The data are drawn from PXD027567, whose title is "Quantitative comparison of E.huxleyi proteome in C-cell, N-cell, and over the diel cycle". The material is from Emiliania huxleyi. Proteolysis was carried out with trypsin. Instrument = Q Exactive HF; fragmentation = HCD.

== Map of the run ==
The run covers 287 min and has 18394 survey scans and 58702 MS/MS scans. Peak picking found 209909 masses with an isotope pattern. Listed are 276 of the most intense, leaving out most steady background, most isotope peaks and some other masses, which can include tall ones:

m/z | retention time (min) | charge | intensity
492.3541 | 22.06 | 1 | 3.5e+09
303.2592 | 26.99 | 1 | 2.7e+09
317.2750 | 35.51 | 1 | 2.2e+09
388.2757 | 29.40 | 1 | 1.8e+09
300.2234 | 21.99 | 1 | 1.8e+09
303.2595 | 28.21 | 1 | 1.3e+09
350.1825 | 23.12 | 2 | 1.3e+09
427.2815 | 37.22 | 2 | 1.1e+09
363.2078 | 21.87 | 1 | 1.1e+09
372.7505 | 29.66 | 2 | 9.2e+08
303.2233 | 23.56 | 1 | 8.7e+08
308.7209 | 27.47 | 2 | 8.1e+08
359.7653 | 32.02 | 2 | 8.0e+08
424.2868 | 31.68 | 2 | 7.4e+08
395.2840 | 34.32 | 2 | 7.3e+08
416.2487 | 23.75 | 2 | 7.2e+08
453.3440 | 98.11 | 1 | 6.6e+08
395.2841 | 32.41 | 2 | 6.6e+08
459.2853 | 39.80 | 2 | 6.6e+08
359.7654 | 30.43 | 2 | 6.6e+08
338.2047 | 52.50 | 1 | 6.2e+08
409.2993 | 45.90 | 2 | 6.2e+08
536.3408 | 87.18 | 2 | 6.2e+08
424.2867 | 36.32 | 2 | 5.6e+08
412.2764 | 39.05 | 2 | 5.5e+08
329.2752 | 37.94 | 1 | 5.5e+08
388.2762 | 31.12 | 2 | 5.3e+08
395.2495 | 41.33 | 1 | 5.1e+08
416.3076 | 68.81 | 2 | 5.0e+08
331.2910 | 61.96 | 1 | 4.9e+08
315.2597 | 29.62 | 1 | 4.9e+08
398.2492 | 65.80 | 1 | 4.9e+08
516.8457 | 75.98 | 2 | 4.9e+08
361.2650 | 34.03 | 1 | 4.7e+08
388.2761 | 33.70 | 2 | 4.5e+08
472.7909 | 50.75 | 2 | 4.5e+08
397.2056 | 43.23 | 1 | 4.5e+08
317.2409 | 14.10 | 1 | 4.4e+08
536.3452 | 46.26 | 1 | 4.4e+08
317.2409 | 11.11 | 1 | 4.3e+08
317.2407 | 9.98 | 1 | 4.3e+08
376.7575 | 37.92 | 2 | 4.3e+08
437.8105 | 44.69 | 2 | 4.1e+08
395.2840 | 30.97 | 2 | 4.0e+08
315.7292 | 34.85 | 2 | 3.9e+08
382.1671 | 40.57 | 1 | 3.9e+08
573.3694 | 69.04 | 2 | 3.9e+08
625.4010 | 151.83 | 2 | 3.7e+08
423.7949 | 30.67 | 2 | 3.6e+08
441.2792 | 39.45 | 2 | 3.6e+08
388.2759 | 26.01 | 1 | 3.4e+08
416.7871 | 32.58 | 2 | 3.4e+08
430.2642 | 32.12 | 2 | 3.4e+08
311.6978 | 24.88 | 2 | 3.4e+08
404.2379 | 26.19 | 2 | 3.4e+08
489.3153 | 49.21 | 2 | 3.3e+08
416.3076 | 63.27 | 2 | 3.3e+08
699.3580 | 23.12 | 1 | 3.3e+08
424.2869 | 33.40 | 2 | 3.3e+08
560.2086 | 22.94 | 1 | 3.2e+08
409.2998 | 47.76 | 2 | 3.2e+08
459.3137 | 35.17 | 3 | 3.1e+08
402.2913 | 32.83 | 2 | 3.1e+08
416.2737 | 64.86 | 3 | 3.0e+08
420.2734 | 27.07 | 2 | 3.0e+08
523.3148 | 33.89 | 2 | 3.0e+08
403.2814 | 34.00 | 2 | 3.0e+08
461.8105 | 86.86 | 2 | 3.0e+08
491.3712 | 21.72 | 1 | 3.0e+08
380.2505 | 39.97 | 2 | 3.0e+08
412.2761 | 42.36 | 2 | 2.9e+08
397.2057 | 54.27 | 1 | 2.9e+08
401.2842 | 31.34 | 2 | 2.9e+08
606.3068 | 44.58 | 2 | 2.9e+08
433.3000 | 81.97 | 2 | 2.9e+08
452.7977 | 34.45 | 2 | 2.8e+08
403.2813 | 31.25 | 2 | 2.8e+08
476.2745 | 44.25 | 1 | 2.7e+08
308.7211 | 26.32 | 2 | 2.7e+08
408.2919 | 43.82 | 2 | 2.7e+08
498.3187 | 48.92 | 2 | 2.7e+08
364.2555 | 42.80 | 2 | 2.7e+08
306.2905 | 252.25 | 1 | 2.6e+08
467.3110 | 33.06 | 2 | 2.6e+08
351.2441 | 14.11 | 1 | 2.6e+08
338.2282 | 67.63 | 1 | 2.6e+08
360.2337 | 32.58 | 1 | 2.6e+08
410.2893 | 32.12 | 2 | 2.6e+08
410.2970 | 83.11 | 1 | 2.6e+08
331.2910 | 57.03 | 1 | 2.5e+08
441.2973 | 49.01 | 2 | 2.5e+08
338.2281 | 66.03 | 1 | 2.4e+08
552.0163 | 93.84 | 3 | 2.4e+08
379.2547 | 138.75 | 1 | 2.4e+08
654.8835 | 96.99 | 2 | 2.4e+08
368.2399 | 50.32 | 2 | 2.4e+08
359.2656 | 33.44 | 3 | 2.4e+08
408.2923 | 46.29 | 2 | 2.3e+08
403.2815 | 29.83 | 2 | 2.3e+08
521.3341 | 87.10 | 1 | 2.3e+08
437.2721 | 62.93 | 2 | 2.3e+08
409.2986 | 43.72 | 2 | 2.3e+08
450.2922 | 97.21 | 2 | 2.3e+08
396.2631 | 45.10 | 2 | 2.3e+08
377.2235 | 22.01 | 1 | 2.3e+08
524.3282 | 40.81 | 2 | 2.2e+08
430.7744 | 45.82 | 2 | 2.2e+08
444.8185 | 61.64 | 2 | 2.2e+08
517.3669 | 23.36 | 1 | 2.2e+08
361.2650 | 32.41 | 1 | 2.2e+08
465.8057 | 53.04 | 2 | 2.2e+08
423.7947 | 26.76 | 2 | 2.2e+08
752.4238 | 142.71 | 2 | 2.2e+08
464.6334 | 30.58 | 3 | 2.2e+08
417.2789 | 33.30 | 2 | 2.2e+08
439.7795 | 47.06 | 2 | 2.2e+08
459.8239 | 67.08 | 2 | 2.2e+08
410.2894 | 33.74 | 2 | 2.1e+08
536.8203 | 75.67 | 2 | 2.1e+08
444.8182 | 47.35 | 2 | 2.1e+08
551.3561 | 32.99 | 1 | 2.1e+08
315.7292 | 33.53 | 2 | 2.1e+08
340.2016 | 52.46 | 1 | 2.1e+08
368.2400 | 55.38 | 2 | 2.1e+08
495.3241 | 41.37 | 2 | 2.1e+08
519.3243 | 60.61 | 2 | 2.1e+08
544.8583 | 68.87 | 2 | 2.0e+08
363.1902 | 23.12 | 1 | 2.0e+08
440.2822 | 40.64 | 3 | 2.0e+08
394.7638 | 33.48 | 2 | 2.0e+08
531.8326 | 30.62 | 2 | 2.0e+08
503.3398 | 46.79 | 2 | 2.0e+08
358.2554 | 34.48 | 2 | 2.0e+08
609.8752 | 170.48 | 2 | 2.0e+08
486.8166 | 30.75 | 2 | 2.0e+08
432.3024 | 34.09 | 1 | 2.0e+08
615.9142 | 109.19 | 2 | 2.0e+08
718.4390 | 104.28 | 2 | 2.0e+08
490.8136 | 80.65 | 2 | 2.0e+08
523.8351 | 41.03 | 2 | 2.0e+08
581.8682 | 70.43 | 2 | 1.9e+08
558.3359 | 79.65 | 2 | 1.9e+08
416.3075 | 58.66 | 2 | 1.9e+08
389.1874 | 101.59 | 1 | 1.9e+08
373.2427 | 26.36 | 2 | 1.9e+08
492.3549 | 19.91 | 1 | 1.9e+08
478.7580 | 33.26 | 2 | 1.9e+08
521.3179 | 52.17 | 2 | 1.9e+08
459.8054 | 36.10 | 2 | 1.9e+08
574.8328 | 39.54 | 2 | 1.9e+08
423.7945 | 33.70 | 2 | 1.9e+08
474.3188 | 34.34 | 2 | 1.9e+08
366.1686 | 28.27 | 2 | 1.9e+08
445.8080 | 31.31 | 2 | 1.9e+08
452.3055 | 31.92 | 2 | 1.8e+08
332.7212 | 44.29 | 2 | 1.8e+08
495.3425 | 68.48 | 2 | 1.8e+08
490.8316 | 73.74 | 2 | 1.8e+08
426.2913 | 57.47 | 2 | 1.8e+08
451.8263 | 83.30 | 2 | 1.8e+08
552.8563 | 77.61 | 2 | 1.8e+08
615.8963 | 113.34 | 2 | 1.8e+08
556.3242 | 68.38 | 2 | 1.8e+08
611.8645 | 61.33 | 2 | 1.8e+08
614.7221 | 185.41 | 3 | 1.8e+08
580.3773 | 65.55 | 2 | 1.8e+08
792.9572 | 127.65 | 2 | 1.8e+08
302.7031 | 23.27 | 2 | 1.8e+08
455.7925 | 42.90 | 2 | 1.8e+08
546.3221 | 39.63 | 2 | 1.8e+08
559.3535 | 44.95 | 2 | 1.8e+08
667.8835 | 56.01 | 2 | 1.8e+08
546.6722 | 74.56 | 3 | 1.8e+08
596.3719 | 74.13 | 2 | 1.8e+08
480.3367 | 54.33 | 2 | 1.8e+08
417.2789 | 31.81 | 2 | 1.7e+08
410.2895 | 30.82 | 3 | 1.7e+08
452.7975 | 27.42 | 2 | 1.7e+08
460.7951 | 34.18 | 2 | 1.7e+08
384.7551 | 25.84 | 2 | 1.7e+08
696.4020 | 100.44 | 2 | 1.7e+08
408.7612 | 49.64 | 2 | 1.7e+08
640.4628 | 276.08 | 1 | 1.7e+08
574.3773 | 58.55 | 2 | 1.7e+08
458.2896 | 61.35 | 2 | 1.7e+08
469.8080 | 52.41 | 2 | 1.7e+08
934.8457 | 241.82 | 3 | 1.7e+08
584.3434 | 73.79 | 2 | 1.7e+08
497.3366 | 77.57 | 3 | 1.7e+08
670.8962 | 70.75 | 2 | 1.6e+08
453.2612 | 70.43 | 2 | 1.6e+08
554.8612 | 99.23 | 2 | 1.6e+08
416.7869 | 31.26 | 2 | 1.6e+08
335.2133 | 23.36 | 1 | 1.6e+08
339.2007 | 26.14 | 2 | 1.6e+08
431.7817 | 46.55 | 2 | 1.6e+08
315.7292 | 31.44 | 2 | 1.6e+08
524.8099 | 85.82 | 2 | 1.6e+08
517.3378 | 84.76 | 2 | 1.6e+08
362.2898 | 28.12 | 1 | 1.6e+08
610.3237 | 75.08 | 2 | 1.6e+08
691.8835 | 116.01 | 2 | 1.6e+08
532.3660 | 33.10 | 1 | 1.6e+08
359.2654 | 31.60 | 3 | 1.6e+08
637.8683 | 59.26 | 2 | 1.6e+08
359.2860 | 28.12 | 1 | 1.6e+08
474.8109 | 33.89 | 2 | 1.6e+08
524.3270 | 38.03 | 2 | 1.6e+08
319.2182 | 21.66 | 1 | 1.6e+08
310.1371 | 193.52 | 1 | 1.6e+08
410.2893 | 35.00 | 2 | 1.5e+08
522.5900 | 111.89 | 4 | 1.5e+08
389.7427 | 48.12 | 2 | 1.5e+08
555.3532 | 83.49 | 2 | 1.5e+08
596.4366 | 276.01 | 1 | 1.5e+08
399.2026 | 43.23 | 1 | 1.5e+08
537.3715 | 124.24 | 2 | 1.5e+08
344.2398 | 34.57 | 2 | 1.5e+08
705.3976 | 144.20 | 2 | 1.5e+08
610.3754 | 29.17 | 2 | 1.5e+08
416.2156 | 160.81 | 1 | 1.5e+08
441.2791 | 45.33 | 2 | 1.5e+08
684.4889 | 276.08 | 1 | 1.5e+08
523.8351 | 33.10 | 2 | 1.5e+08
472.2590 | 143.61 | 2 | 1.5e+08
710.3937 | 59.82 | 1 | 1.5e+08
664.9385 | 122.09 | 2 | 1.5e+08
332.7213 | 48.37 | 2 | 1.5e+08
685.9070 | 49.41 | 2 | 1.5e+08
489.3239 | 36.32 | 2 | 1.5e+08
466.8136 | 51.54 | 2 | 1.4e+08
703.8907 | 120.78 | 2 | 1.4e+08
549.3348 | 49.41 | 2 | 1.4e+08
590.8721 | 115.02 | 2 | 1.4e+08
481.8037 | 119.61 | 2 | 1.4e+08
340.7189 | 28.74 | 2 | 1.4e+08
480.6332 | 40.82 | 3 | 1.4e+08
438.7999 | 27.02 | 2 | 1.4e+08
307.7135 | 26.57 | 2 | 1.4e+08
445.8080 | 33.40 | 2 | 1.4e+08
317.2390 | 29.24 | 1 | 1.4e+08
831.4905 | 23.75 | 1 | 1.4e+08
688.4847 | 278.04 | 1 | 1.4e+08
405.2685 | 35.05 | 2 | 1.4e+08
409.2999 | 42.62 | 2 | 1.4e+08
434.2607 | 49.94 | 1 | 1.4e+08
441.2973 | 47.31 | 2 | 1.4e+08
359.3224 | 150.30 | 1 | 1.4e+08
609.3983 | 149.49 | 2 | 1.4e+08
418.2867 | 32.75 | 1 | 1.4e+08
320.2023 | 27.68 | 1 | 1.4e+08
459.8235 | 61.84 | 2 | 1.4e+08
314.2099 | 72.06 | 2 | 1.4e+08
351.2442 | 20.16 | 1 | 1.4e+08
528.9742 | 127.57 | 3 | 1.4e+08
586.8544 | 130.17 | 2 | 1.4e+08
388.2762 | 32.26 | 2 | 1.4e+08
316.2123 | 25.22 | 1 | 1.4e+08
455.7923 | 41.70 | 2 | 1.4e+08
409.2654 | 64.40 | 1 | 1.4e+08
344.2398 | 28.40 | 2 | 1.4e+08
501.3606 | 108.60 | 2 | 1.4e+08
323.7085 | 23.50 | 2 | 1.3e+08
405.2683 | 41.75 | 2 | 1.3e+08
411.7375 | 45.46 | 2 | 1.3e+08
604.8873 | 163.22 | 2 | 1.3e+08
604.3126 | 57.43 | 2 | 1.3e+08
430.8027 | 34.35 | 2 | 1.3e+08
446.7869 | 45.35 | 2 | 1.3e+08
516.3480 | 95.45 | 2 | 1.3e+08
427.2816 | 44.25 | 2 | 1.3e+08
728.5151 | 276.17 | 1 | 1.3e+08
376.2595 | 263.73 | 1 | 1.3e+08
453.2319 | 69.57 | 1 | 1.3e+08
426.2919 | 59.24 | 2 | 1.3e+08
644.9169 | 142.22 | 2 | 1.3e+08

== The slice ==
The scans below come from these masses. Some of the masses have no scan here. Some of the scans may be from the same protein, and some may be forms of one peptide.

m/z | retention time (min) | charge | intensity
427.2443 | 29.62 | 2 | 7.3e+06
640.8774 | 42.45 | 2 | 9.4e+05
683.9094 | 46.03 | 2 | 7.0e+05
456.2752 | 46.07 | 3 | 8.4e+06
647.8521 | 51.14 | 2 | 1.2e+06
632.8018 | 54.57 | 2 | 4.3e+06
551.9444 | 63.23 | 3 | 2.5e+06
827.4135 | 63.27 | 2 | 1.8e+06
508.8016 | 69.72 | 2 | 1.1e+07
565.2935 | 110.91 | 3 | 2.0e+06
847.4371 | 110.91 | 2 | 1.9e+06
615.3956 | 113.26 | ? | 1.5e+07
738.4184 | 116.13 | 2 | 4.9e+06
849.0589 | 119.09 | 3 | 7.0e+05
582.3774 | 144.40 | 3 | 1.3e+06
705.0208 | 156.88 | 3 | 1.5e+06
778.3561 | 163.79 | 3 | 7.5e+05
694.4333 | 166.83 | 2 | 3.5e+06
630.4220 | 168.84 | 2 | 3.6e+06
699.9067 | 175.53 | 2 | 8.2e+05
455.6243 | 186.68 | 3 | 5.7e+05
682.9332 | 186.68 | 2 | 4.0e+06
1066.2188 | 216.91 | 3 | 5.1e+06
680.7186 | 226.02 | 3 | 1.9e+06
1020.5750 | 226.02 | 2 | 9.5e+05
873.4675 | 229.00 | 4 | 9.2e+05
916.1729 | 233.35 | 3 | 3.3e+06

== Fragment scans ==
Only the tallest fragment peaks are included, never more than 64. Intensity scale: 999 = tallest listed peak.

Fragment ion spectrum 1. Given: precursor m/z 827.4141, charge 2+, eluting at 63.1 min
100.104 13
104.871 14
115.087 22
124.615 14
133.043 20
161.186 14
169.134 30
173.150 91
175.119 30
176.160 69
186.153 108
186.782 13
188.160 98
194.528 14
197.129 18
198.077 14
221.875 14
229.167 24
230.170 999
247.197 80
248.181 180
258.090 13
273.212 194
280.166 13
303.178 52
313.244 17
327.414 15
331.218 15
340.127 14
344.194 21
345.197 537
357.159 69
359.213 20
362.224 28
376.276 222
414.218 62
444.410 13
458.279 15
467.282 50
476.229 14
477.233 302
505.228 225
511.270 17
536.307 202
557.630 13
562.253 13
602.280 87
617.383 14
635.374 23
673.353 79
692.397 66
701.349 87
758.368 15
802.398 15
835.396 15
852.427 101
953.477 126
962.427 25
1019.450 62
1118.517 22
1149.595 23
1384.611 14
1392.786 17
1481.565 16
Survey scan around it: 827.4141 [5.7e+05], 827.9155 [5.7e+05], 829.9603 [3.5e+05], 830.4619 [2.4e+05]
Explained peaks:
376.276  y1
536.307  y2
635.374  y3
692.397  y4
852.427  y5
953.477  y6
1149.595  y8
345.197  b1
505.228  b2
602.280  b3
701.349  b4
802.398  b5
962.427  b6
1019.450  b7
1118.517  b8
835.396  y5-NH3
673.353  a4
169.134  internal PV-CO
197.129  internal PV
258.090  internal C[Carbamidomethyl]P
357.159  internal C[Carbamidomethyl]PV
133.043  C(cam) immonium
230.170  whole tag
Possible identities:
  [TMT6plex]-DC[Carbamidomethyl]PVTC[Carbamidomethyl]GVC[Carbamidomethyl]K[TMT6plex] (confidence 99%)

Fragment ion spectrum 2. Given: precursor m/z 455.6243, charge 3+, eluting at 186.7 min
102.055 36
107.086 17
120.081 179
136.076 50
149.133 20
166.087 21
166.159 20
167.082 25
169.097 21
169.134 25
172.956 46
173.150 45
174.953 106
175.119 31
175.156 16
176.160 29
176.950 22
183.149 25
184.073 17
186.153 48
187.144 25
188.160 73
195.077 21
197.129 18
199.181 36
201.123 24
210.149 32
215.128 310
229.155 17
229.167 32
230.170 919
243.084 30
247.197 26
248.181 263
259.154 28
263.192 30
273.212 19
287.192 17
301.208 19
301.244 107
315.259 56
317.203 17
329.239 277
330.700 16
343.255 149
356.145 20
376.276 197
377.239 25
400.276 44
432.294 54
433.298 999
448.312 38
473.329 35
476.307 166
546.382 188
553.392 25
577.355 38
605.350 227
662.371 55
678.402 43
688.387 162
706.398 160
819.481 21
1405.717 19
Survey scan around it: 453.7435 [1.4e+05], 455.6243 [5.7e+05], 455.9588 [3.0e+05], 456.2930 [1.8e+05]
Explained peaks:
376.276  y1
433.298  y2
546.382  y3
329.239  b1
476.307  b2
605.350  b3
706.398  b4
819.481  b5
688.387  b4-H2O
301.244  a1
448.312  a2
577.355  a3
678.402  a4
102.055  E immonium
120.081  F immonium
230.170  whole tag
Possible identities:
  [TMT6plex]-VFETLIGK[TMT6plex] (confidence 99%)

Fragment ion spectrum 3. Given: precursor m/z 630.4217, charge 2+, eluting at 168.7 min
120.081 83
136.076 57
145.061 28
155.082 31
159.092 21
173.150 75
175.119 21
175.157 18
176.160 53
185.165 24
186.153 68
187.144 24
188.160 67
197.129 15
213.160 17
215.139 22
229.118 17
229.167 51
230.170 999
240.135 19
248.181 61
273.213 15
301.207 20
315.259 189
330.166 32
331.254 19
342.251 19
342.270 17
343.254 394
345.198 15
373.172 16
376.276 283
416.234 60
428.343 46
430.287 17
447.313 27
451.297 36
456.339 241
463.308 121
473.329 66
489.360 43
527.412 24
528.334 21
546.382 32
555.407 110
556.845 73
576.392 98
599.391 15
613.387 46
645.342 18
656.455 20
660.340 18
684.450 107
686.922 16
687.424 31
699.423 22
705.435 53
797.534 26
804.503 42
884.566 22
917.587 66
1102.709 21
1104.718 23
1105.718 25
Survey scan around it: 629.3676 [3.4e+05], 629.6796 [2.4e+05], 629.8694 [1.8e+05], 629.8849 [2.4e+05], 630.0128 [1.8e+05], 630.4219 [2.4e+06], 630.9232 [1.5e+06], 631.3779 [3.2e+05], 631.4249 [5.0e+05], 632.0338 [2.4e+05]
Explained peaks:
376.276  y1
463.308  y2
576.392  y3
705.435  y4
804.503  y5
917.587  y6
343.254  b1
456.339  b2
555.407  b3
684.450  b4
797.534  b5
884.566  b6
687.424  y4-H2O
315.259  a1
428.343  a2
527.412  a3
656.455  a4
185.165  internal LV-CO
213.160  internal LV
229.118  internal VE
330.166  internal ELS
230.170  whole tag
Possible identities:
  [TMT6plex]-LLVELSK[TMT6plex] (confidence 99%)

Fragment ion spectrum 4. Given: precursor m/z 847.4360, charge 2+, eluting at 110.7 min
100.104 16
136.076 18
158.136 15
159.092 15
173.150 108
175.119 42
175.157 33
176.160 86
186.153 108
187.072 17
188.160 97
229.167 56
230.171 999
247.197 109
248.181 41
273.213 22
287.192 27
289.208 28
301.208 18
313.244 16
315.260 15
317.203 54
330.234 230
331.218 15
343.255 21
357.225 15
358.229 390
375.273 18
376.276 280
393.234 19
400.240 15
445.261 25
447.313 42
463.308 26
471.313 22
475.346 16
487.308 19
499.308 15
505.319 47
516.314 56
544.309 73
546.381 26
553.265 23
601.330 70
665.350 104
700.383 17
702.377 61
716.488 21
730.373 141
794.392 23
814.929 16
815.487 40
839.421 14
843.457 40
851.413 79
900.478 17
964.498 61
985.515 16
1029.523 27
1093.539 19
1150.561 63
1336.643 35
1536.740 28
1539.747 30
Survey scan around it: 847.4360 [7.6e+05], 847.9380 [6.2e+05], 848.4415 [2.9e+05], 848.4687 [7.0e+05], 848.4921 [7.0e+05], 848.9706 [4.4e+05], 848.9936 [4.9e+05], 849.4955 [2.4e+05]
Explained peaks:
376.276  y1
505.319  y2
665.350  y3
794.392  y4
851.413  y5
964.498  y6
1093.539  y7
1150.561  y8
1336.643  y9
358.229  b1
544.309  b2
601.330  b3
730.373  b4
843.457  b5
900.478  b6
1029.523  b7
487.308  y2-H2O
330.234  a1
516.314  a2
702.377  a4
187.072  internal GE
159.092  W immonium
230.171  whole tag
Possible identities:
  [TMT6plex]-QWGELGEC[Carbamidomethyl]EK[TMT6plex] (confidence 99%)

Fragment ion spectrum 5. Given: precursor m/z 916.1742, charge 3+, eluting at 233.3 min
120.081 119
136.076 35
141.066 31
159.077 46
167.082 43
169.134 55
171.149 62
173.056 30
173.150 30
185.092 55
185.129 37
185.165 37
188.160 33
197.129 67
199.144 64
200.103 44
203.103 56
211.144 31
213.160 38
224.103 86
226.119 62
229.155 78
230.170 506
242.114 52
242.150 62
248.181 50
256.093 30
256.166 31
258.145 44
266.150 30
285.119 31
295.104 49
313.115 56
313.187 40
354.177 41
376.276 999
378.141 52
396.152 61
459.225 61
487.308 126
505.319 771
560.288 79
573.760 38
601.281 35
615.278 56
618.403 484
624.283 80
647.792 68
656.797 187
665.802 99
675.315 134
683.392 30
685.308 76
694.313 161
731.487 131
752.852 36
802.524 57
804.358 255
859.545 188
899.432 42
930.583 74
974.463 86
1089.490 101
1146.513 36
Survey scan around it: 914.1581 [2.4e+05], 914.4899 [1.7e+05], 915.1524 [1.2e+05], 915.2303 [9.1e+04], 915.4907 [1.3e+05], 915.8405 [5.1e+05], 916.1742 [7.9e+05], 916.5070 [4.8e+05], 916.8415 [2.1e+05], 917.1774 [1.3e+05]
Explained peaks:
376.276  y1
505.319  y2
618.403  y3
731.487  y4
802.524  y5
859.545  y6
930.583  y7
560.288  b3
675.315  b4
804.358  b5
974.463  b7
1089.490  b8
1146.513  b9
487.308  y2-H2O
899.432  b6-H2O
141.066  internal GT-H2O
159.077  internal GT
171.149  internal VV-CO
173.056  internal GD
185.092  internal TT-H2O
185.129  internal LA
185.165  internal VL-CO
199.144  internal VV
200.103  internal AGA
203.103  internal TT
213.160  internal VL
242.150  internal LAG
256.166  internal GVV
258.145  internal TGV
313.187  internal LAGA
230.170  whole tag
Possible identities:
  [TMT6plex]-SQDDEIGDGTTGVVVLAGALLEK[TMT6plex] with an M+1 precursor (confidence 99%)

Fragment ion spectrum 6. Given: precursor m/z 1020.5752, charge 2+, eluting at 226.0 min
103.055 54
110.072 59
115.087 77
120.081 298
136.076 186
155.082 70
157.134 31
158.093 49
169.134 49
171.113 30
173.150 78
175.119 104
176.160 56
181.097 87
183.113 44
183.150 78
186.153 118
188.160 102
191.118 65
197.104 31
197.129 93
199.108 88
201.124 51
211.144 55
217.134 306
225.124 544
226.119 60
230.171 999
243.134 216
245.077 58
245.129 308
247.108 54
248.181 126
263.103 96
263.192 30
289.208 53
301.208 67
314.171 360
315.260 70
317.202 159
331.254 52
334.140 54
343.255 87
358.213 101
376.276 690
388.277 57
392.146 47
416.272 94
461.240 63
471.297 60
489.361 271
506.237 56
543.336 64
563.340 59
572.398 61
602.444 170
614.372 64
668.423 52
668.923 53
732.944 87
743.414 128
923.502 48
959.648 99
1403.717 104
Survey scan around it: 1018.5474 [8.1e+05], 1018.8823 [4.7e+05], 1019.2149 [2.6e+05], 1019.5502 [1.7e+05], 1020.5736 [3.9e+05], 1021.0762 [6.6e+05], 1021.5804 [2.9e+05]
Explained peaks:
376.276  y1
489.361  y2
602.444  y3
959.648  y6
668.423  y9^2
732.944  y10^2
243.134  b2
314.171  b3
461.240  b4
225.124  b2-H2O
334.140  internal AFD
358.213  internal PFI
392.146  internal FDE
471.297  internal PFII
506.237  internal EYGR
120.081  F immonium
136.076  Y immonium
230.171  whole tag
668.923  y9^2 13C
Possible identities:
  [Acetyl]-SLAFDEYGRPFIIIK[TMT6plex] (confidence 99%)

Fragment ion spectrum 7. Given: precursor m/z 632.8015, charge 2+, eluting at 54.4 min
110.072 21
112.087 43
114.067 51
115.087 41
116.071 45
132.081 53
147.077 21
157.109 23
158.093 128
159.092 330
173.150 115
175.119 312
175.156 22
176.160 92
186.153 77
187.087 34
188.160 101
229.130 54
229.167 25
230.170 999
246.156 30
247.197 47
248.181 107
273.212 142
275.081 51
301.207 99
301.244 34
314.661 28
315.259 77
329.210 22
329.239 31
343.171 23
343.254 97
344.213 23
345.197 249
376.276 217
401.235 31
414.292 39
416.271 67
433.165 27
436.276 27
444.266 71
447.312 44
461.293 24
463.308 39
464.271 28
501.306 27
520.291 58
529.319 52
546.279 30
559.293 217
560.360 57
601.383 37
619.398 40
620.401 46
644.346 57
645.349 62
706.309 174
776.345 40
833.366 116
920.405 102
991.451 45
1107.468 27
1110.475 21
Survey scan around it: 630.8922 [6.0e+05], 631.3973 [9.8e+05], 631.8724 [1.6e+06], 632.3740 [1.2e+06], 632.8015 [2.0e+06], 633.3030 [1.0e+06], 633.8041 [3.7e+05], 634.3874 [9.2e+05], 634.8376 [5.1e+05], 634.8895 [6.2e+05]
Explained peaks:
175.119  y1
246.156  y2
546.279  y5
706.309  y6
920.405  y8
345.197  b1
444.266  b2
559.293  b3
776.345  b5
833.366  b6
157.109  y1-H2O
158.093  y1-NH3
229.130  y2-NH3
416.271  a2
275.081  internal C[Carbamidomethyl]GG
112.087  R-NH3 immonium
159.092  W immonium
230.170  whole tag
Possible identities:
  [TMT6plex]-DVDC[Carbamidomethyl]GGWAR (confidence 99%)

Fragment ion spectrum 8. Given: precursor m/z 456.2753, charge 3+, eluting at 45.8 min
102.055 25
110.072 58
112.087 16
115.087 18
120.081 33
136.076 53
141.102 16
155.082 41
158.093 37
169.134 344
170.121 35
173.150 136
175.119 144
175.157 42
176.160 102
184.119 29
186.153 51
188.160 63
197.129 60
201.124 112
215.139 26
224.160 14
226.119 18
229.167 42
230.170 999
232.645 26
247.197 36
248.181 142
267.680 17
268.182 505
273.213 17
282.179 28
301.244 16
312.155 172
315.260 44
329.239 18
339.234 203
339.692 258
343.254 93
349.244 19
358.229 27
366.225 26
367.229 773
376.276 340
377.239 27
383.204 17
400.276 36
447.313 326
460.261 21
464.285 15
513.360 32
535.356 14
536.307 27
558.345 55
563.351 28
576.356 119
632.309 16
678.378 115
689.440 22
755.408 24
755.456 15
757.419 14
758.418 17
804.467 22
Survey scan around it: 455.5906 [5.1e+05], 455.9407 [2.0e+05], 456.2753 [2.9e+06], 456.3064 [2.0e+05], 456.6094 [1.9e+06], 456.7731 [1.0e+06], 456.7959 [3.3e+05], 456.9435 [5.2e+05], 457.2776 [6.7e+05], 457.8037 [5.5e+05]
Explained peaks:
376.276  y1
447.313  y2
224.160  y2^2
576.356  y3
689.440  y4
804.467  y5
367.229  b1
184.119  b1^2
464.285  b2
232.645  b2^2
563.351  b3
282.179  b3^2
678.378  b4
339.692  b4^2
558.345  y3-H2O
339.234  a1
535.356  a3
312.155  internal PVD
102.055  E immonium
110.072  H immonium
230.170  whole tag
Possible identities:
  [TMT6plex]-HPVDIEAK[TMT6plex] (confidence 99%)

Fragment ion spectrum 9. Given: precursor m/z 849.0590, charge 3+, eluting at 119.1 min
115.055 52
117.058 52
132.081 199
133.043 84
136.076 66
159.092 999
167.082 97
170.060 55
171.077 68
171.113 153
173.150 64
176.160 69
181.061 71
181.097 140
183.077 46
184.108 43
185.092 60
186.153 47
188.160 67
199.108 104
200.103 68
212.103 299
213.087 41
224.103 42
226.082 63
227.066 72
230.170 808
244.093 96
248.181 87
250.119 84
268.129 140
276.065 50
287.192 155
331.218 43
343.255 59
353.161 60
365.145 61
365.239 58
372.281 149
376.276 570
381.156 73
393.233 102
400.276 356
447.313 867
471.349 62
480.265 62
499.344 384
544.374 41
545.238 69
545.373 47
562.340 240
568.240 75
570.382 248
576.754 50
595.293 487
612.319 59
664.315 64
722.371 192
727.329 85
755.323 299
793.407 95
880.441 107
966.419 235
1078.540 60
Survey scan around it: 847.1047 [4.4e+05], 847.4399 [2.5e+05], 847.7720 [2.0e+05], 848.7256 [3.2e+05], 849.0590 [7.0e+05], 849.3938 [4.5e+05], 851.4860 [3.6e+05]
Explained peaks:
376.276  y1
447.313  y2
562.340  y3
722.371  y4
793.407  y5
880.441  y6
1078.540  y8
393.233  b1
480.265  b2
595.293  b3
755.323  b4
966.419  b6
365.239  a1
727.329  a4
171.113  internal PT-CO
181.097  internal PT-H2O
184.108  internal PN-CO
185.092  internal DP-CO
199.108  internal PT
200.103  internal AQ
212.103  internal PN
213.087  internal DP
244.093  internal QD
276.065  internal DC[Carbamidomethyl]
133.043  C(cam) immonium
136.076  Y immonium
159.092  W immonium
230.170  whole tag
Possible identities:
  [TMT6plex]-YSDC[Carbamidomethyl]PNWAQDPTSAC[Carbamidomethyl]DAK[TMT6plex] with an M+1 precursor (confidence 99%)

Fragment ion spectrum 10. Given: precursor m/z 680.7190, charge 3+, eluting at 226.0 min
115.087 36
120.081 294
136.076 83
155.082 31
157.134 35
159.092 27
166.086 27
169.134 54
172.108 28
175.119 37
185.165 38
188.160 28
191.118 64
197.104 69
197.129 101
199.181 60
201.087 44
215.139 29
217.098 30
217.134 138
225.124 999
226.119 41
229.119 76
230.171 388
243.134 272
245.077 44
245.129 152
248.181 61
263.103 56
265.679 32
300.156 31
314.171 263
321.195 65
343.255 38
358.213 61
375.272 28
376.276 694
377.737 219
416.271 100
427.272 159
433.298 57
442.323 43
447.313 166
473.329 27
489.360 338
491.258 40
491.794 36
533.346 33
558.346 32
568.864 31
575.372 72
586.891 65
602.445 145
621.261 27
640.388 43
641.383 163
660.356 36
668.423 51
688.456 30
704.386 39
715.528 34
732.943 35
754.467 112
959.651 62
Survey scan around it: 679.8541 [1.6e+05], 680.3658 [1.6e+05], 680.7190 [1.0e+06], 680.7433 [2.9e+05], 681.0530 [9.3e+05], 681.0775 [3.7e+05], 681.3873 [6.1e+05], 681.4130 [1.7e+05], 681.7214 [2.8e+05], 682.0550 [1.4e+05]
Same neutral mass as scan 6, in a different charge state and at about the same time. Recurring here: that scan's b2, b3, y1, y2, y3, y6, y9^2 and y10^2.
Explained peaks:
376.276  y1
489.360  y2
602.445  y3
715.528  y4
959.651  y6
586.891  y8^2
668.423  y9^2
732.943  y10^2
243.134  b2
314.171  b3
225.124  b2-H2O
215.139  a2
217.134  internal PF-CO
245.077  internal DE
245.129  internal PF
263.103  internal FD
358.213  internal PFI
120.081  F immonium
136.076  Y immonium
230.171  whole tag
Possible identities:
  [Acetyl]-SLAFDEYGRPFIIIK[TMT6plex] (confidence 99%)

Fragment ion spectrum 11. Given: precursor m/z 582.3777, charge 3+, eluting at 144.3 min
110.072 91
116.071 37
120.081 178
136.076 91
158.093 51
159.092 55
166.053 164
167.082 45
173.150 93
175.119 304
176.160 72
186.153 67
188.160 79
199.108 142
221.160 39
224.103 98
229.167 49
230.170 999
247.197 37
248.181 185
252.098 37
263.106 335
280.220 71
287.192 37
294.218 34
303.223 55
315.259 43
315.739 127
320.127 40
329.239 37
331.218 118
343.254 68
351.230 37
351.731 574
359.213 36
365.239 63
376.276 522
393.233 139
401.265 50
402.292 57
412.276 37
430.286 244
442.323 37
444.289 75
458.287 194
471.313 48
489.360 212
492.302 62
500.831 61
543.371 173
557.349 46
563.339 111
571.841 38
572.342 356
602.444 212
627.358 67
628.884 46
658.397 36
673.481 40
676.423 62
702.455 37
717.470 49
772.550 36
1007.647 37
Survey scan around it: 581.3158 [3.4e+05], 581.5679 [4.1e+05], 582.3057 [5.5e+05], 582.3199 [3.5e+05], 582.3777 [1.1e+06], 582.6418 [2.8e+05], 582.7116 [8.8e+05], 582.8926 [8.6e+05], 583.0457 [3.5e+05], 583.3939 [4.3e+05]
Explained peaks:
376.276  y1
489.360  y2
602.444  y3
717.470  y4
294.218  b1^2
702.455  b2
351.731  b2^2
401.265  b3^2
458.287  b4^2
572.342  b6^2
628.884  b7^2
563.339  b6-H2O^2
676.423  b8-H2O^2
230.170  whole tag
Possible identities:
  [TMT6plex]-K[TMT6plex]DVNLDLIK[TMT6plex] (confidence 99%)

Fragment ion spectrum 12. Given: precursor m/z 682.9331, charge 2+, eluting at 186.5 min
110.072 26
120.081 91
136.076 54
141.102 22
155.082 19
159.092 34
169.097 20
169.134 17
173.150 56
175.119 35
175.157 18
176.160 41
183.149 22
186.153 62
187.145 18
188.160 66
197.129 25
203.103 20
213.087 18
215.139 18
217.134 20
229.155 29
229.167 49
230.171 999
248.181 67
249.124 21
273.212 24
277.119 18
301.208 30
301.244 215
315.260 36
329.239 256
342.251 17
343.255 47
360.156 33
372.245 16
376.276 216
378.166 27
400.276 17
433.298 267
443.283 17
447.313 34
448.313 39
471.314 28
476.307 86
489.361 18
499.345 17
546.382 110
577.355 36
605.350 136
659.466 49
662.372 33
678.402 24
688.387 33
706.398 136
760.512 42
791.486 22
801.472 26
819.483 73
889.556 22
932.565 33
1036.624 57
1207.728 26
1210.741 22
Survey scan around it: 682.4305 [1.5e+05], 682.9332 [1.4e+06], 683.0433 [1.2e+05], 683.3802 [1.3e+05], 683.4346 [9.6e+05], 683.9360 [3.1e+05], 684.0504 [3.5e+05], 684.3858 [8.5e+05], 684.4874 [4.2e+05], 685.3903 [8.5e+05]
Same neutral mass as scan 2, in a different charge state and at about the same time. Recurring here: that scan's b1, b2, b3, b4, b5, y1, y2 and y3.
Explained peaks:
376.276  y1
433.298  y2
546.382  y3
659.466  y4
760.512  y5
889.556  y6
1036.624  y7
329.239  b1
476.307  b2
605.350  b3
706.398  b4
819.483  b5
932.565  b6
372.245  y5-NH3^2
688.387  b4-H2O
801.472  b5-H2O
301.244  a1
448.313  a2
577.355  a3
678.402  a4
791.486  a5
187.145  internal TL-CO
197.129  internal TL-H2O
215.139  internal TL
249.124  internal FE-CO
277.119  internal FE
360.156  internal FET-H2O
378.166  internal FET
120.081  F immonium
230.171  whole tag
Possible identities:
  [TMT6plex]-VFETLIGK[TMT6plex] (confidence 99%)

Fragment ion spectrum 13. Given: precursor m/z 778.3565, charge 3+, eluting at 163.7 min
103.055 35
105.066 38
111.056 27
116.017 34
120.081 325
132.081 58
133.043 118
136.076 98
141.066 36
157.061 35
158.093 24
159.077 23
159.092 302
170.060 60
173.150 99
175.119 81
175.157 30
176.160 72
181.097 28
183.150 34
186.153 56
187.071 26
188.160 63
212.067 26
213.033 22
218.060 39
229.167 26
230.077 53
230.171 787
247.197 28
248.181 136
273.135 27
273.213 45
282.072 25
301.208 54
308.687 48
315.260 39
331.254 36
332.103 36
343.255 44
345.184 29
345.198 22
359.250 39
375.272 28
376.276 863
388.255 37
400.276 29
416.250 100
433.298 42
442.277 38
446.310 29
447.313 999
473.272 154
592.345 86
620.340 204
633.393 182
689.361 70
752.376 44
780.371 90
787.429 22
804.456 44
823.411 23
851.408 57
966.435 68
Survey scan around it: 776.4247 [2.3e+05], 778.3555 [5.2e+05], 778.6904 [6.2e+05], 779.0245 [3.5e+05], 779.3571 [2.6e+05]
Explained peaks:
376.276  y1
447.313  y2
633.393  y3
804.456  y5
416.250  b1
473.272  b2
620.340  b3
780.371  b4
851.408  b5
966.435  b6
359.250  y1-NH3
308.687  y3-NH3^2
787.429  y5-NH3
388.255  a1
592.345  a3
752.376  a4
823.411  a5
159.077  internal AD-CO
187.071  internal AD
218.060  internal C[Carbamidomethyl]G
230.077  internal DN
332.103  internal C[Carbamidomethyl]GN
120.081  F immonium
133.043  C(cam) immonium
159.092  W immonium
230.171  whole tag
Possible identities:
  [TMT6plex]-WGFC[Carbamidomethyl]ADNDSSC[Carbamidomethyl]GNWAK[TMT6plex] (confidence 99%)

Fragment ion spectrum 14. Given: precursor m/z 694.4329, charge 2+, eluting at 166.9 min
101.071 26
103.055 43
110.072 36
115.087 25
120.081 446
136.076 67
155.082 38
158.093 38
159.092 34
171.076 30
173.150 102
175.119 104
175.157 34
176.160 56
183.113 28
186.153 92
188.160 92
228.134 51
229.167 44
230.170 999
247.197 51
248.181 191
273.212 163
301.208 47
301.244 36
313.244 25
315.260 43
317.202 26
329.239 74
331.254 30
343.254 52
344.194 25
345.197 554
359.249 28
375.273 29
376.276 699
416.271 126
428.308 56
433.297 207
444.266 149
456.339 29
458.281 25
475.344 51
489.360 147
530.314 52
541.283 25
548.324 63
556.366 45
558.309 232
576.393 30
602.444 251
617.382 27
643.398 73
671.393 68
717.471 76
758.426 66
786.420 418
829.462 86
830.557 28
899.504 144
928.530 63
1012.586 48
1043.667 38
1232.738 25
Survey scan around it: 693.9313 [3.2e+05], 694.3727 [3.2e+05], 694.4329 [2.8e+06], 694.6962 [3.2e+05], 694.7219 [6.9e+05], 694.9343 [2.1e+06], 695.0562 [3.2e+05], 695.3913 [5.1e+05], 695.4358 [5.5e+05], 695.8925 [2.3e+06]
Compared with scan 11, the neutral mass is about 357.26 Da lighter. Recurring here: that scan's y1, y2, y3 and y4. Shifted by that mass: scan 11's b2 to 345.197 (b1 here).
Explained peaks:
376.276  y1
489.360  y2
602.444  y3
717.471  y4
830.557  y5
1043.667  y7
345.197  b1
444.266  b2
558.309  b3
671.393  b4
786.420  b5
899.504  b6
1012.586  b7
359.249  y1-NH3
541.283  b3-NH3
317.202  a1
416.271  a2
530.314  a3
643.398  a4
758.426  a5
228.134  internal NL
230.170  whole tag
Possible identities:
  [TMT6plex]-DVNLDLIK[TMT6plex] (confidence 99%)

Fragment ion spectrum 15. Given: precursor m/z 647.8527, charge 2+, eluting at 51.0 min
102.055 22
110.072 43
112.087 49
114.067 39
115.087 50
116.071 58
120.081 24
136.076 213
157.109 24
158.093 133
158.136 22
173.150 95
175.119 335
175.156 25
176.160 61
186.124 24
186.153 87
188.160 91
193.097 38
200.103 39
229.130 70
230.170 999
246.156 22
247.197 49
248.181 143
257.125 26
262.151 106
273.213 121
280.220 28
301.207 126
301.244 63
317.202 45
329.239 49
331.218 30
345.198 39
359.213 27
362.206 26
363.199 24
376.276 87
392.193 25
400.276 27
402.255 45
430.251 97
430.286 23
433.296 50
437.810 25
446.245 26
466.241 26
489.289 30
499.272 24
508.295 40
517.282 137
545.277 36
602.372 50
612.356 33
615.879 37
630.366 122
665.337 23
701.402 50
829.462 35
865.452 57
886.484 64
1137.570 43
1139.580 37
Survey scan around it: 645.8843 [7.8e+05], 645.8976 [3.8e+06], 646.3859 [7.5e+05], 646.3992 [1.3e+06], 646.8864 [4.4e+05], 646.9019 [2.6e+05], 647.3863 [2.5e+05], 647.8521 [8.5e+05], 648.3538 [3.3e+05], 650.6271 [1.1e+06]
Explained peaks:
175.119  y1
246.156  y2
466.241  y4
665.337  y6
865.452  y8
301.207  b1
430.251  b2
517.282  b3
630.366  b4
701.402  b5
829.462  b6
886.484  b7
157.109  y1-H2O
158.093  y1-NH3
229.130  y2-NH3
392.193  y3-NH3
499.272  b3-H2O
612.356  b4-H2O
273.213  a1
402.255  a2
489.289  a3
602.372  a4
257.125  internal AQG
102.055  E immonium
112.087  R-NH3 immonium
136.076  Y immonium
230.170  whole tag
Possible identities:
  [TMT6plex]-AESIAQGYAR (confidence 99%)

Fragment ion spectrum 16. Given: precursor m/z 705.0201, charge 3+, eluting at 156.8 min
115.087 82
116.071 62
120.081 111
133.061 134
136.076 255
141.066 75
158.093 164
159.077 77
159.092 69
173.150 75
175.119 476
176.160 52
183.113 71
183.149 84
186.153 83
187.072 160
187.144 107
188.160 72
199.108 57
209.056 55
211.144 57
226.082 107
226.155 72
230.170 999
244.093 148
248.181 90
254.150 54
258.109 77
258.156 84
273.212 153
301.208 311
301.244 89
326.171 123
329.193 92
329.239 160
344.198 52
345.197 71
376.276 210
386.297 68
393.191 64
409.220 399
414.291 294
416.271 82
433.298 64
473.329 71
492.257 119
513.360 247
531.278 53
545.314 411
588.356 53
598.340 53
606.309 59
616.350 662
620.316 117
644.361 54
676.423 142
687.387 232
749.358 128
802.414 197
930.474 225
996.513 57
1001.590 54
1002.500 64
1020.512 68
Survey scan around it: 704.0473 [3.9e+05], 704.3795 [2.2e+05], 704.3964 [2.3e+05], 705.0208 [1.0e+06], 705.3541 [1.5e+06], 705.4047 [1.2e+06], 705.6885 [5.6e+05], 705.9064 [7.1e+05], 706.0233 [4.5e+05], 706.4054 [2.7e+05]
Explained peaks:
175.119  y1
393.191  y3
749.358  y13^2
329.239  b1
416.271  b2
545.314  b3
616.350  b4
687.387  b5
802.414  b6
930.474  b7
158.093  y1-NH3
258.156  y2-CH4SO
329.193  y3-CH4SO
492.257  y4-CH4SO
620.316  y5-CH4SO
1020.512  y9-CH4SO
598.340  b4-H2O
301.244  a1
588.356  a4
258.109  internal AAD
136.076  Y immonium
230.170  whole tag
Possible identities:
  [TMT6plex]-VSEAADQVGTIEQYAM[Oxidation]R (confidence 99%)

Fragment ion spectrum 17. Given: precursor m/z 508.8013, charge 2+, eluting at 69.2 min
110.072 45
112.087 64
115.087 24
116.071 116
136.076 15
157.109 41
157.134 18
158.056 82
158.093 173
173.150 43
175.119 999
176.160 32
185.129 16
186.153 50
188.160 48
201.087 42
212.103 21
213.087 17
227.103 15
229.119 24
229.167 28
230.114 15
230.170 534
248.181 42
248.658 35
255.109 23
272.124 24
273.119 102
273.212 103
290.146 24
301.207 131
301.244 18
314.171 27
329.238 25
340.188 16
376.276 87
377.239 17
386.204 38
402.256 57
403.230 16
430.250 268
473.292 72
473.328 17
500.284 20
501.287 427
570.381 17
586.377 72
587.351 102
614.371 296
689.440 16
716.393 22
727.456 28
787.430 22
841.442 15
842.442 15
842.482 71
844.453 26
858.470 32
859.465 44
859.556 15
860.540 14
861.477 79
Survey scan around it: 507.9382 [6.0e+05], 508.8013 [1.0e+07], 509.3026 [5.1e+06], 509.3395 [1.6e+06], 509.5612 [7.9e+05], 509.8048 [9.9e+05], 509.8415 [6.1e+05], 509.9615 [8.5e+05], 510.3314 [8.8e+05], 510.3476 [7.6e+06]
Explained peaks:
175.119  y1
290.146  y2
403.230  y3
587.351  y5
716.393  y6
301.207  b1
430.250  b2
501.287  b3
614.371  b4
727.456  b5
842.482  b6
157.109  y1-H2O
158.093  y1-NH3
273.119  y2-NH3
386.204  y3-NH3
273.212  a1
402.256  a2
473.292  a3
586.377  a4
500.284  prec-NH3^2
157.134  internal AL-CO
185.129  internal AL
201.087  internal EA
229.119  internal LD
314.171  internal EAL
112.087  R-NH3 immonium
230.170  whole tag
Possible identities:
  [TMT6plex]-AEALLDR (confidence 98%)

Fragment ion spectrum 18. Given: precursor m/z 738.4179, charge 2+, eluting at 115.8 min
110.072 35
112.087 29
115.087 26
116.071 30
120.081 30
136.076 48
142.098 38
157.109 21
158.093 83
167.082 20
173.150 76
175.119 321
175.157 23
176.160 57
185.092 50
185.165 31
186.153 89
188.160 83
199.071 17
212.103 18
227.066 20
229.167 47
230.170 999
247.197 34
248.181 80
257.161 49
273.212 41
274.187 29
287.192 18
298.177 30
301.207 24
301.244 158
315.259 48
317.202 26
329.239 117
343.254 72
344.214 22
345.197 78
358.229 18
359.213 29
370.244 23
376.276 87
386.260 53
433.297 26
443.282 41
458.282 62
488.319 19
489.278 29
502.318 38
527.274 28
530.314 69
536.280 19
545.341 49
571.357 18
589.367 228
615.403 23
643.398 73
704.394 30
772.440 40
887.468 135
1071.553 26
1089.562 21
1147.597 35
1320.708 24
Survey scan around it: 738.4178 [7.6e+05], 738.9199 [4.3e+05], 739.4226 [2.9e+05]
Explained peaks:
175.119  y1
274.187  y2
488.319  y4
589.367  y5
704.394  y6
1147.597  y11
329.239  b1
386.260  b2
443.282  b3
530.314  b4
643.398  b5
772.440  b6
887.468  b7
1089.562  b9
157.109  y1-H2O
158.093  y1-NH3
257.161  y2-NH3
370.244  y3-NH3
571.357  y5-H2O
1071.553  b9-H2O
301.244  a1
502.318  a4
615.403  a5
112.087  R-NH3 immonium
230.170  whole tag
Possible identities:
  [TMT6plex]-VGGSLEDTTLVR (confidence 99%)

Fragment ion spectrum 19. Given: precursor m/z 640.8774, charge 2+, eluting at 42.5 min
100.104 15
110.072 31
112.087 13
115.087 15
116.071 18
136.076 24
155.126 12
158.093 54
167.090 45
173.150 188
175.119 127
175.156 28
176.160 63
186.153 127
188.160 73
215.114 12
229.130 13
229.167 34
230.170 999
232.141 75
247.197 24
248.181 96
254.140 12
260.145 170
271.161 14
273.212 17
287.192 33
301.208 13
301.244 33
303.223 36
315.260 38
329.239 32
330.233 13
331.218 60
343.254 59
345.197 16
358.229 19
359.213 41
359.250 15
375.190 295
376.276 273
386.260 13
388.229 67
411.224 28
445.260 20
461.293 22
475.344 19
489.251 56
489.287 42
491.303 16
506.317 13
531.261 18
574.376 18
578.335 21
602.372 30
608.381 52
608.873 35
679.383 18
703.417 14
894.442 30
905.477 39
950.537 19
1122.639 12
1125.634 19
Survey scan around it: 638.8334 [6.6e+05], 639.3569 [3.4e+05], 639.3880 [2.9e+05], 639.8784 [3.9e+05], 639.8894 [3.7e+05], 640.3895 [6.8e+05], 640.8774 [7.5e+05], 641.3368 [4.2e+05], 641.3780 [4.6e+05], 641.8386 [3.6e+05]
Explained peaks:
376.276  y1
491.303  y2
578.335  y3
679.383  y4
950.537  y7
331.218  b1
489.287  b3
602.372  b4
703.417  b5
905.477  b7
359.250  y1-NH3
303.223  a1
461.293  a3
574.376  a4
230.170  whole tag
Possible identities:
  [TMT6plex]-TGTLTSDK[TMT6plex] (confidence 99%)

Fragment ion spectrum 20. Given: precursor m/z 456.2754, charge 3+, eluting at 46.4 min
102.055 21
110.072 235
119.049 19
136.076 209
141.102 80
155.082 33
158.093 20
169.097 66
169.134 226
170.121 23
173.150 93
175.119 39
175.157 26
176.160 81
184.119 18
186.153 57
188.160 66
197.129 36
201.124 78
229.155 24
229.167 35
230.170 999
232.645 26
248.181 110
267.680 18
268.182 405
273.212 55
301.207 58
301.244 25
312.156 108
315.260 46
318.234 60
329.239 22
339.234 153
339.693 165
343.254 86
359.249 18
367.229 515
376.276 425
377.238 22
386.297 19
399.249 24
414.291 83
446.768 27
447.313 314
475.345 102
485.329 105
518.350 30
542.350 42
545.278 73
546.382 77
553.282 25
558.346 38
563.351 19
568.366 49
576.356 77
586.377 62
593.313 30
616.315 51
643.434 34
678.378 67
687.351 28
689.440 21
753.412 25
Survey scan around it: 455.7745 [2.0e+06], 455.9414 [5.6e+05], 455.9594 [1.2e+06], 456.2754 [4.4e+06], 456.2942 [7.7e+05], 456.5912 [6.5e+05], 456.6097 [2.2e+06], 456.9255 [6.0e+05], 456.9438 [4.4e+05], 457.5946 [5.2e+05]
Same precursor as scan 8. Recurring here: that scan's b2^2, b3, b4, b4^2, y1, y2, y3 and y4.
Explained peaks:
376.276  y1
447.313  y2
576.356  y3
689.440  y4
367.229  b1
184.119  b1^2
232.645  b2^2
563.351  b3
678.378  b4
339.693  b4^2
359.249  y1-NH3
558.346  y3-H2O
339.234  a1
312.156  internal PVD
102.055  E immonium
110.072  H immonium
230.170  whole tag
Possible identities:
  [TMT6plex]-HPVDIEAK[TMT6plex] (confidence 99%)

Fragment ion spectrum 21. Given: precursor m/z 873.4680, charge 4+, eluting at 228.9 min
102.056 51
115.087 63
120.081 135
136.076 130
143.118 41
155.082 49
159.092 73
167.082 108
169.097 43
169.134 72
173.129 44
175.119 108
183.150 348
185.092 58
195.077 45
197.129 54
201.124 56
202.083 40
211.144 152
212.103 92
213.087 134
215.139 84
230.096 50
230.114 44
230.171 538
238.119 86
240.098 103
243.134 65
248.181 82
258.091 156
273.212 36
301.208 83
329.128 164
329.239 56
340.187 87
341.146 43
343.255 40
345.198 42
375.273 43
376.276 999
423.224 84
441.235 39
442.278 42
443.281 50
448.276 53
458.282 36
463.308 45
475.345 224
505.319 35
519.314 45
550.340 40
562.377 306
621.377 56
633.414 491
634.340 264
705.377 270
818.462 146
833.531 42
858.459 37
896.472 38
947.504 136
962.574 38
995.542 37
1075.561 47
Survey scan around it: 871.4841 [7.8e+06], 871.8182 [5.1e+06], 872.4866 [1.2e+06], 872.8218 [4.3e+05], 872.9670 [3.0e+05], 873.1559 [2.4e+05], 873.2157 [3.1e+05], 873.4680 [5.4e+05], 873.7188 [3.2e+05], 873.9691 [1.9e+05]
Explained peaks:
376.276  y1
475.345  y2
562.377  y3
633.414  y4
833.531  y6
962.574  y7
301.208  b1
448.276  b2
519.314  b3
634.340  b4
705.377  b5
818.462  b6
947.504  b7
1075.561  b8
273.212  a1
173.129  internal TV-CO
183.150  internal PI-CO
201.124  internal TV
202.083  internal NS
211.144  internal PI
212.103  internal QT-H2O
215.139  internal LE-CO
230.096  internal PC[Carbamidomethyl]-CO
230.114  internal QT
243.134  internal LE
258.091  internal PC[Carbamidomethyl]
329.128  internal PC[Carbamidomethyl]A
340.187  internal PIE
441.235  internal PIET
102.056  E immonium
120.081  F immonium
230.171  whole tag
Possible identities:
  [TMT6plex]-AFADALEQTPC[Carbamidomethyl]ALAENSGLQPIETVASVK[TMT6plex] with an M+2 precursor (confidence 98%)

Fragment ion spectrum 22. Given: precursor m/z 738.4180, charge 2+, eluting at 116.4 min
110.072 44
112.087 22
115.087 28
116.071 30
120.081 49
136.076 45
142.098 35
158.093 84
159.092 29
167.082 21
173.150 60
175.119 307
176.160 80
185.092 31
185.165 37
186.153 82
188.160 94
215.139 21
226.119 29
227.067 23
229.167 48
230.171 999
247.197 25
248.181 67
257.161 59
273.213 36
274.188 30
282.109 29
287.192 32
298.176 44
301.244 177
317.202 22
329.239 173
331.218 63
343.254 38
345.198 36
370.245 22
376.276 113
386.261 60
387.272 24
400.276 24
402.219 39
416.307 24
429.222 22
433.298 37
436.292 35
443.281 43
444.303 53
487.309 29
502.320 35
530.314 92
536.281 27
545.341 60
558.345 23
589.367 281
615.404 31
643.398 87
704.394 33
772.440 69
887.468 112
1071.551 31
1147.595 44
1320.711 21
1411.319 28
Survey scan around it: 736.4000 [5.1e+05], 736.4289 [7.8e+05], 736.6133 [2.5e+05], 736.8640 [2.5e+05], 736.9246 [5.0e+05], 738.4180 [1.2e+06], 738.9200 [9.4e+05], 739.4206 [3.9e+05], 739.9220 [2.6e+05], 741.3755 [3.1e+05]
The same precursor as scan 18. Shared peaks include that scan's b5, b6, b7, y1, y2, y5, y6 and y11.
Explained peaks:
175.119  y1
274.188  y2
387.272  y3
589.367  y5
704.394  y6
1147.595  y11
329.239  b1
386.261  b2
443.281  b3
530.314  b4
643.398  b5
772.440  b6
887.468  b7
158.093  y1-NH3
257.161  y2-NH3
370.245  y3-NH3
1071.551  b9-H2O
301.244  a1
502.320  a4
615.404  a5
112.087  R-NH3 immonium
230.171  whole tag
Possible identities:
  [TMT6plex]-VGGSLEDTTLVR (confidence 99%)

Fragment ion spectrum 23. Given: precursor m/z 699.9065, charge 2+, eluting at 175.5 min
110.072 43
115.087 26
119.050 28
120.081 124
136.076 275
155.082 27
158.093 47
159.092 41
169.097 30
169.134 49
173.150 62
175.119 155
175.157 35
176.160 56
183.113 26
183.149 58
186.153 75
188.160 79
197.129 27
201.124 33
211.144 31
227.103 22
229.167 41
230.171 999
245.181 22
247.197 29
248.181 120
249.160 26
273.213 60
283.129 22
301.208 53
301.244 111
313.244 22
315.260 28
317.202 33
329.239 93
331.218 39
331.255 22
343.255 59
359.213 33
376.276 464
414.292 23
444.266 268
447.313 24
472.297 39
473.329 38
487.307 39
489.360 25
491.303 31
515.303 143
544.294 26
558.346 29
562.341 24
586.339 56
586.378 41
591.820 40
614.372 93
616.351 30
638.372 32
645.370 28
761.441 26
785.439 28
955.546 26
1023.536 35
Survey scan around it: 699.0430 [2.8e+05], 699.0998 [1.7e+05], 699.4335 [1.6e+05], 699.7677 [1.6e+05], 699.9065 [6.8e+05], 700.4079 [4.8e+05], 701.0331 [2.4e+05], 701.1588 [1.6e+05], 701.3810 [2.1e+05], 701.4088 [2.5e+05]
Explained peaks:
376.276  y1
491.303  y2
638.372  y3
785.439  y4
955.546  y6
329.239  b1
444.266  b2
515.303  b3
614.372  b4
761.441  b5
1023.536  b7
301.244  a1
487.307  a3
586.378  a4
120.081  F immonium
230.171  whole tag
Possible identities:
  [TMT6plex]-VDAVFFDK[TMT6plex] (confidence 99%)

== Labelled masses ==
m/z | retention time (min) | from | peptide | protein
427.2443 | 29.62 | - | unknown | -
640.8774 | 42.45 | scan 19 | [TMT6plex]-TGTLTSDK[TMT6plex] | HMG box domain-containing protein (R1G121)
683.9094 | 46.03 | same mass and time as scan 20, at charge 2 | [TMT6plex]-HPVDIEAK[TMT6plex] | ShKT domain-containing protein (R1D4W9)
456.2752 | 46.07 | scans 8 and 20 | [TMT6plex]-HPVDIEAK[TMT6plex] | ShKT domain-containing protein (R1D4W9)
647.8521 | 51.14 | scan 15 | [TMT6plex]-AESIAQGYAR | Uncharacterized protein (A0A7S3SC52)
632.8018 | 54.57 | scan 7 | [TMT6plex]-DVDC[Carbamidomethyl]GGWAR | ShKT domain-containing protein (R1D4W9)
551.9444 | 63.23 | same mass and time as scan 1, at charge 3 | [TMT6plex]-DC[Carbamidomethyl]PVTC[Carbamidomethyl]GVC[Carbamidomethyl]K[TMT6plex] | ShKT domain-containing protein (R1D4W9)
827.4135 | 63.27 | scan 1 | [TMT6plex]-DC[Carbamidomethyl]PVTC[Carbamidomethyl]GVC[Carbamidomethyl]K[TMT6plex] | ShKT domain-containing protein (R1D4W9)
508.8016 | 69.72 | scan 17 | [TMT6plex]-AEALLDR | T-complex protein 1 subunit epsilon (R1E222)
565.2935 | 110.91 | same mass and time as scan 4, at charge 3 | [TMT6plex]-QWGELGEC[Carbamidomethyl]EK[TMT6plex] | ShKT domain-containing protein (R1D4W9)
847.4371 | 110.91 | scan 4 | [TMT6plex]-QWGELGEC[Carbamidomethyl]EK[TMT6plex] | ShKT domain-containing protein (R1D4W9)
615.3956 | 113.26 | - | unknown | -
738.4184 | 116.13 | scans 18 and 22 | [TMT6plex]-VGGSLEDTTLVR | T-complex protein 1 subunit epsilon (R1E222)
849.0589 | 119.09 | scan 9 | [TMT6plex]-YSDC[Carbamidomethyl]PNWAQDPTSAC[Carbamidomethyl]DAK[TMT6plex] with an M+1 precursor | ShKT domain-containing protein (R1D4W9)
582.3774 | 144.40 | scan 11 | [TMT6plex]-K[TMT6plex]DVNLDLIK[TMT6plex] | T-complex protein 1 subunit epsilon (R1E222)
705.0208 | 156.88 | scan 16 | [TMT6plex]-VSEAADQVGTIEQYAM[Oxidation]R | T-complex protein 1 subunit epsilon (R1E222)
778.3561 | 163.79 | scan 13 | [TMT6plex]-WGFC[Carbamidomethyl]ADNDSSC[Carbamidomethyl]GNWAK[TMT6plex] | ShKT domain-containing protein (R1D4W9)
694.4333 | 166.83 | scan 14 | [TMT6plex]-DVNLDLIK[TMT6plex] | T-complex protein 1 subunit epsilon (R1E222)
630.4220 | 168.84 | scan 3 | [TMT6plex]-LLVELSK[TMT6plex] | T-complex protein 1 subunit epsilon (R1E222)
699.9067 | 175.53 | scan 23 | [TMT6plex]-VDAVFFDK[TMT6plex] | HMG box domain-containing protein (R1G121)
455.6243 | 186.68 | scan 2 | [TMT6plex]-VFETLIGK[TMT6plex] | T-complex protein 1 subunit epsilon (R1E222)
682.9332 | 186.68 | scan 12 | [TMT6plex]-VFETLIGK[TMT6plex] | T-complex protein 1 subunit epsilon (R1E222)
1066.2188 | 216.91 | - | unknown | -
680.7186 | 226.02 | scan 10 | [Acetyl]-SLAFDEYGRPFIIIK[TMT6plex] | T-complex protein 1 subunit epsilon (R1E222)
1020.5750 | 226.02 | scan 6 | [Acetyl]-SLAFDEYGRPFIIIK[TMT6plex] | T-complex protein 1 subunit epsilon (R1E222)
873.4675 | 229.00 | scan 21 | [TMT6plex]-AFADALEQTPC[Carbamidomethyl]ALAENSGLQPIETVASVK[TMT6plex] with an M+2 precursor | T-complex protein 1 subunit epsilon (R1E222)
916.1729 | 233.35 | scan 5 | [TMT6plex]-SQDDEIGDGTTGVVVLAGALLEK[TMT6plex] with an M+1 precursor | T-complex protein 1 subunit epsilon (R1E222)

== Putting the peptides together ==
- Scans 1, 4, 7, 8, 9, 13 and 20: 6 peptides of ShKT domain-containing protein (EMIHUDRAFT_437585, R1D4W9). These scans cover residues 19-34, 67-76, 84-93, 100-108, 177-184 and 239-256 of its 285 residues.
- Scans 2, 3, 5, 6, 10, 11, 12, 14, 16, 17, 18, 21 and 22: 10 peptides of T-complex protein 1 subunit epsilon (EMIHUDRAFT_425718, R1E222). These scans cover residues 2-16, 100-136, 203-211, 216-227, 445-490 and 518-525 of its 553 residues.
- Scans 19 and 23: 2 peptides of HMG box domain-containing protein (EMIHUDRAFT_462143, R1G121). These scans cover residues 712-727 of its 1638 residues.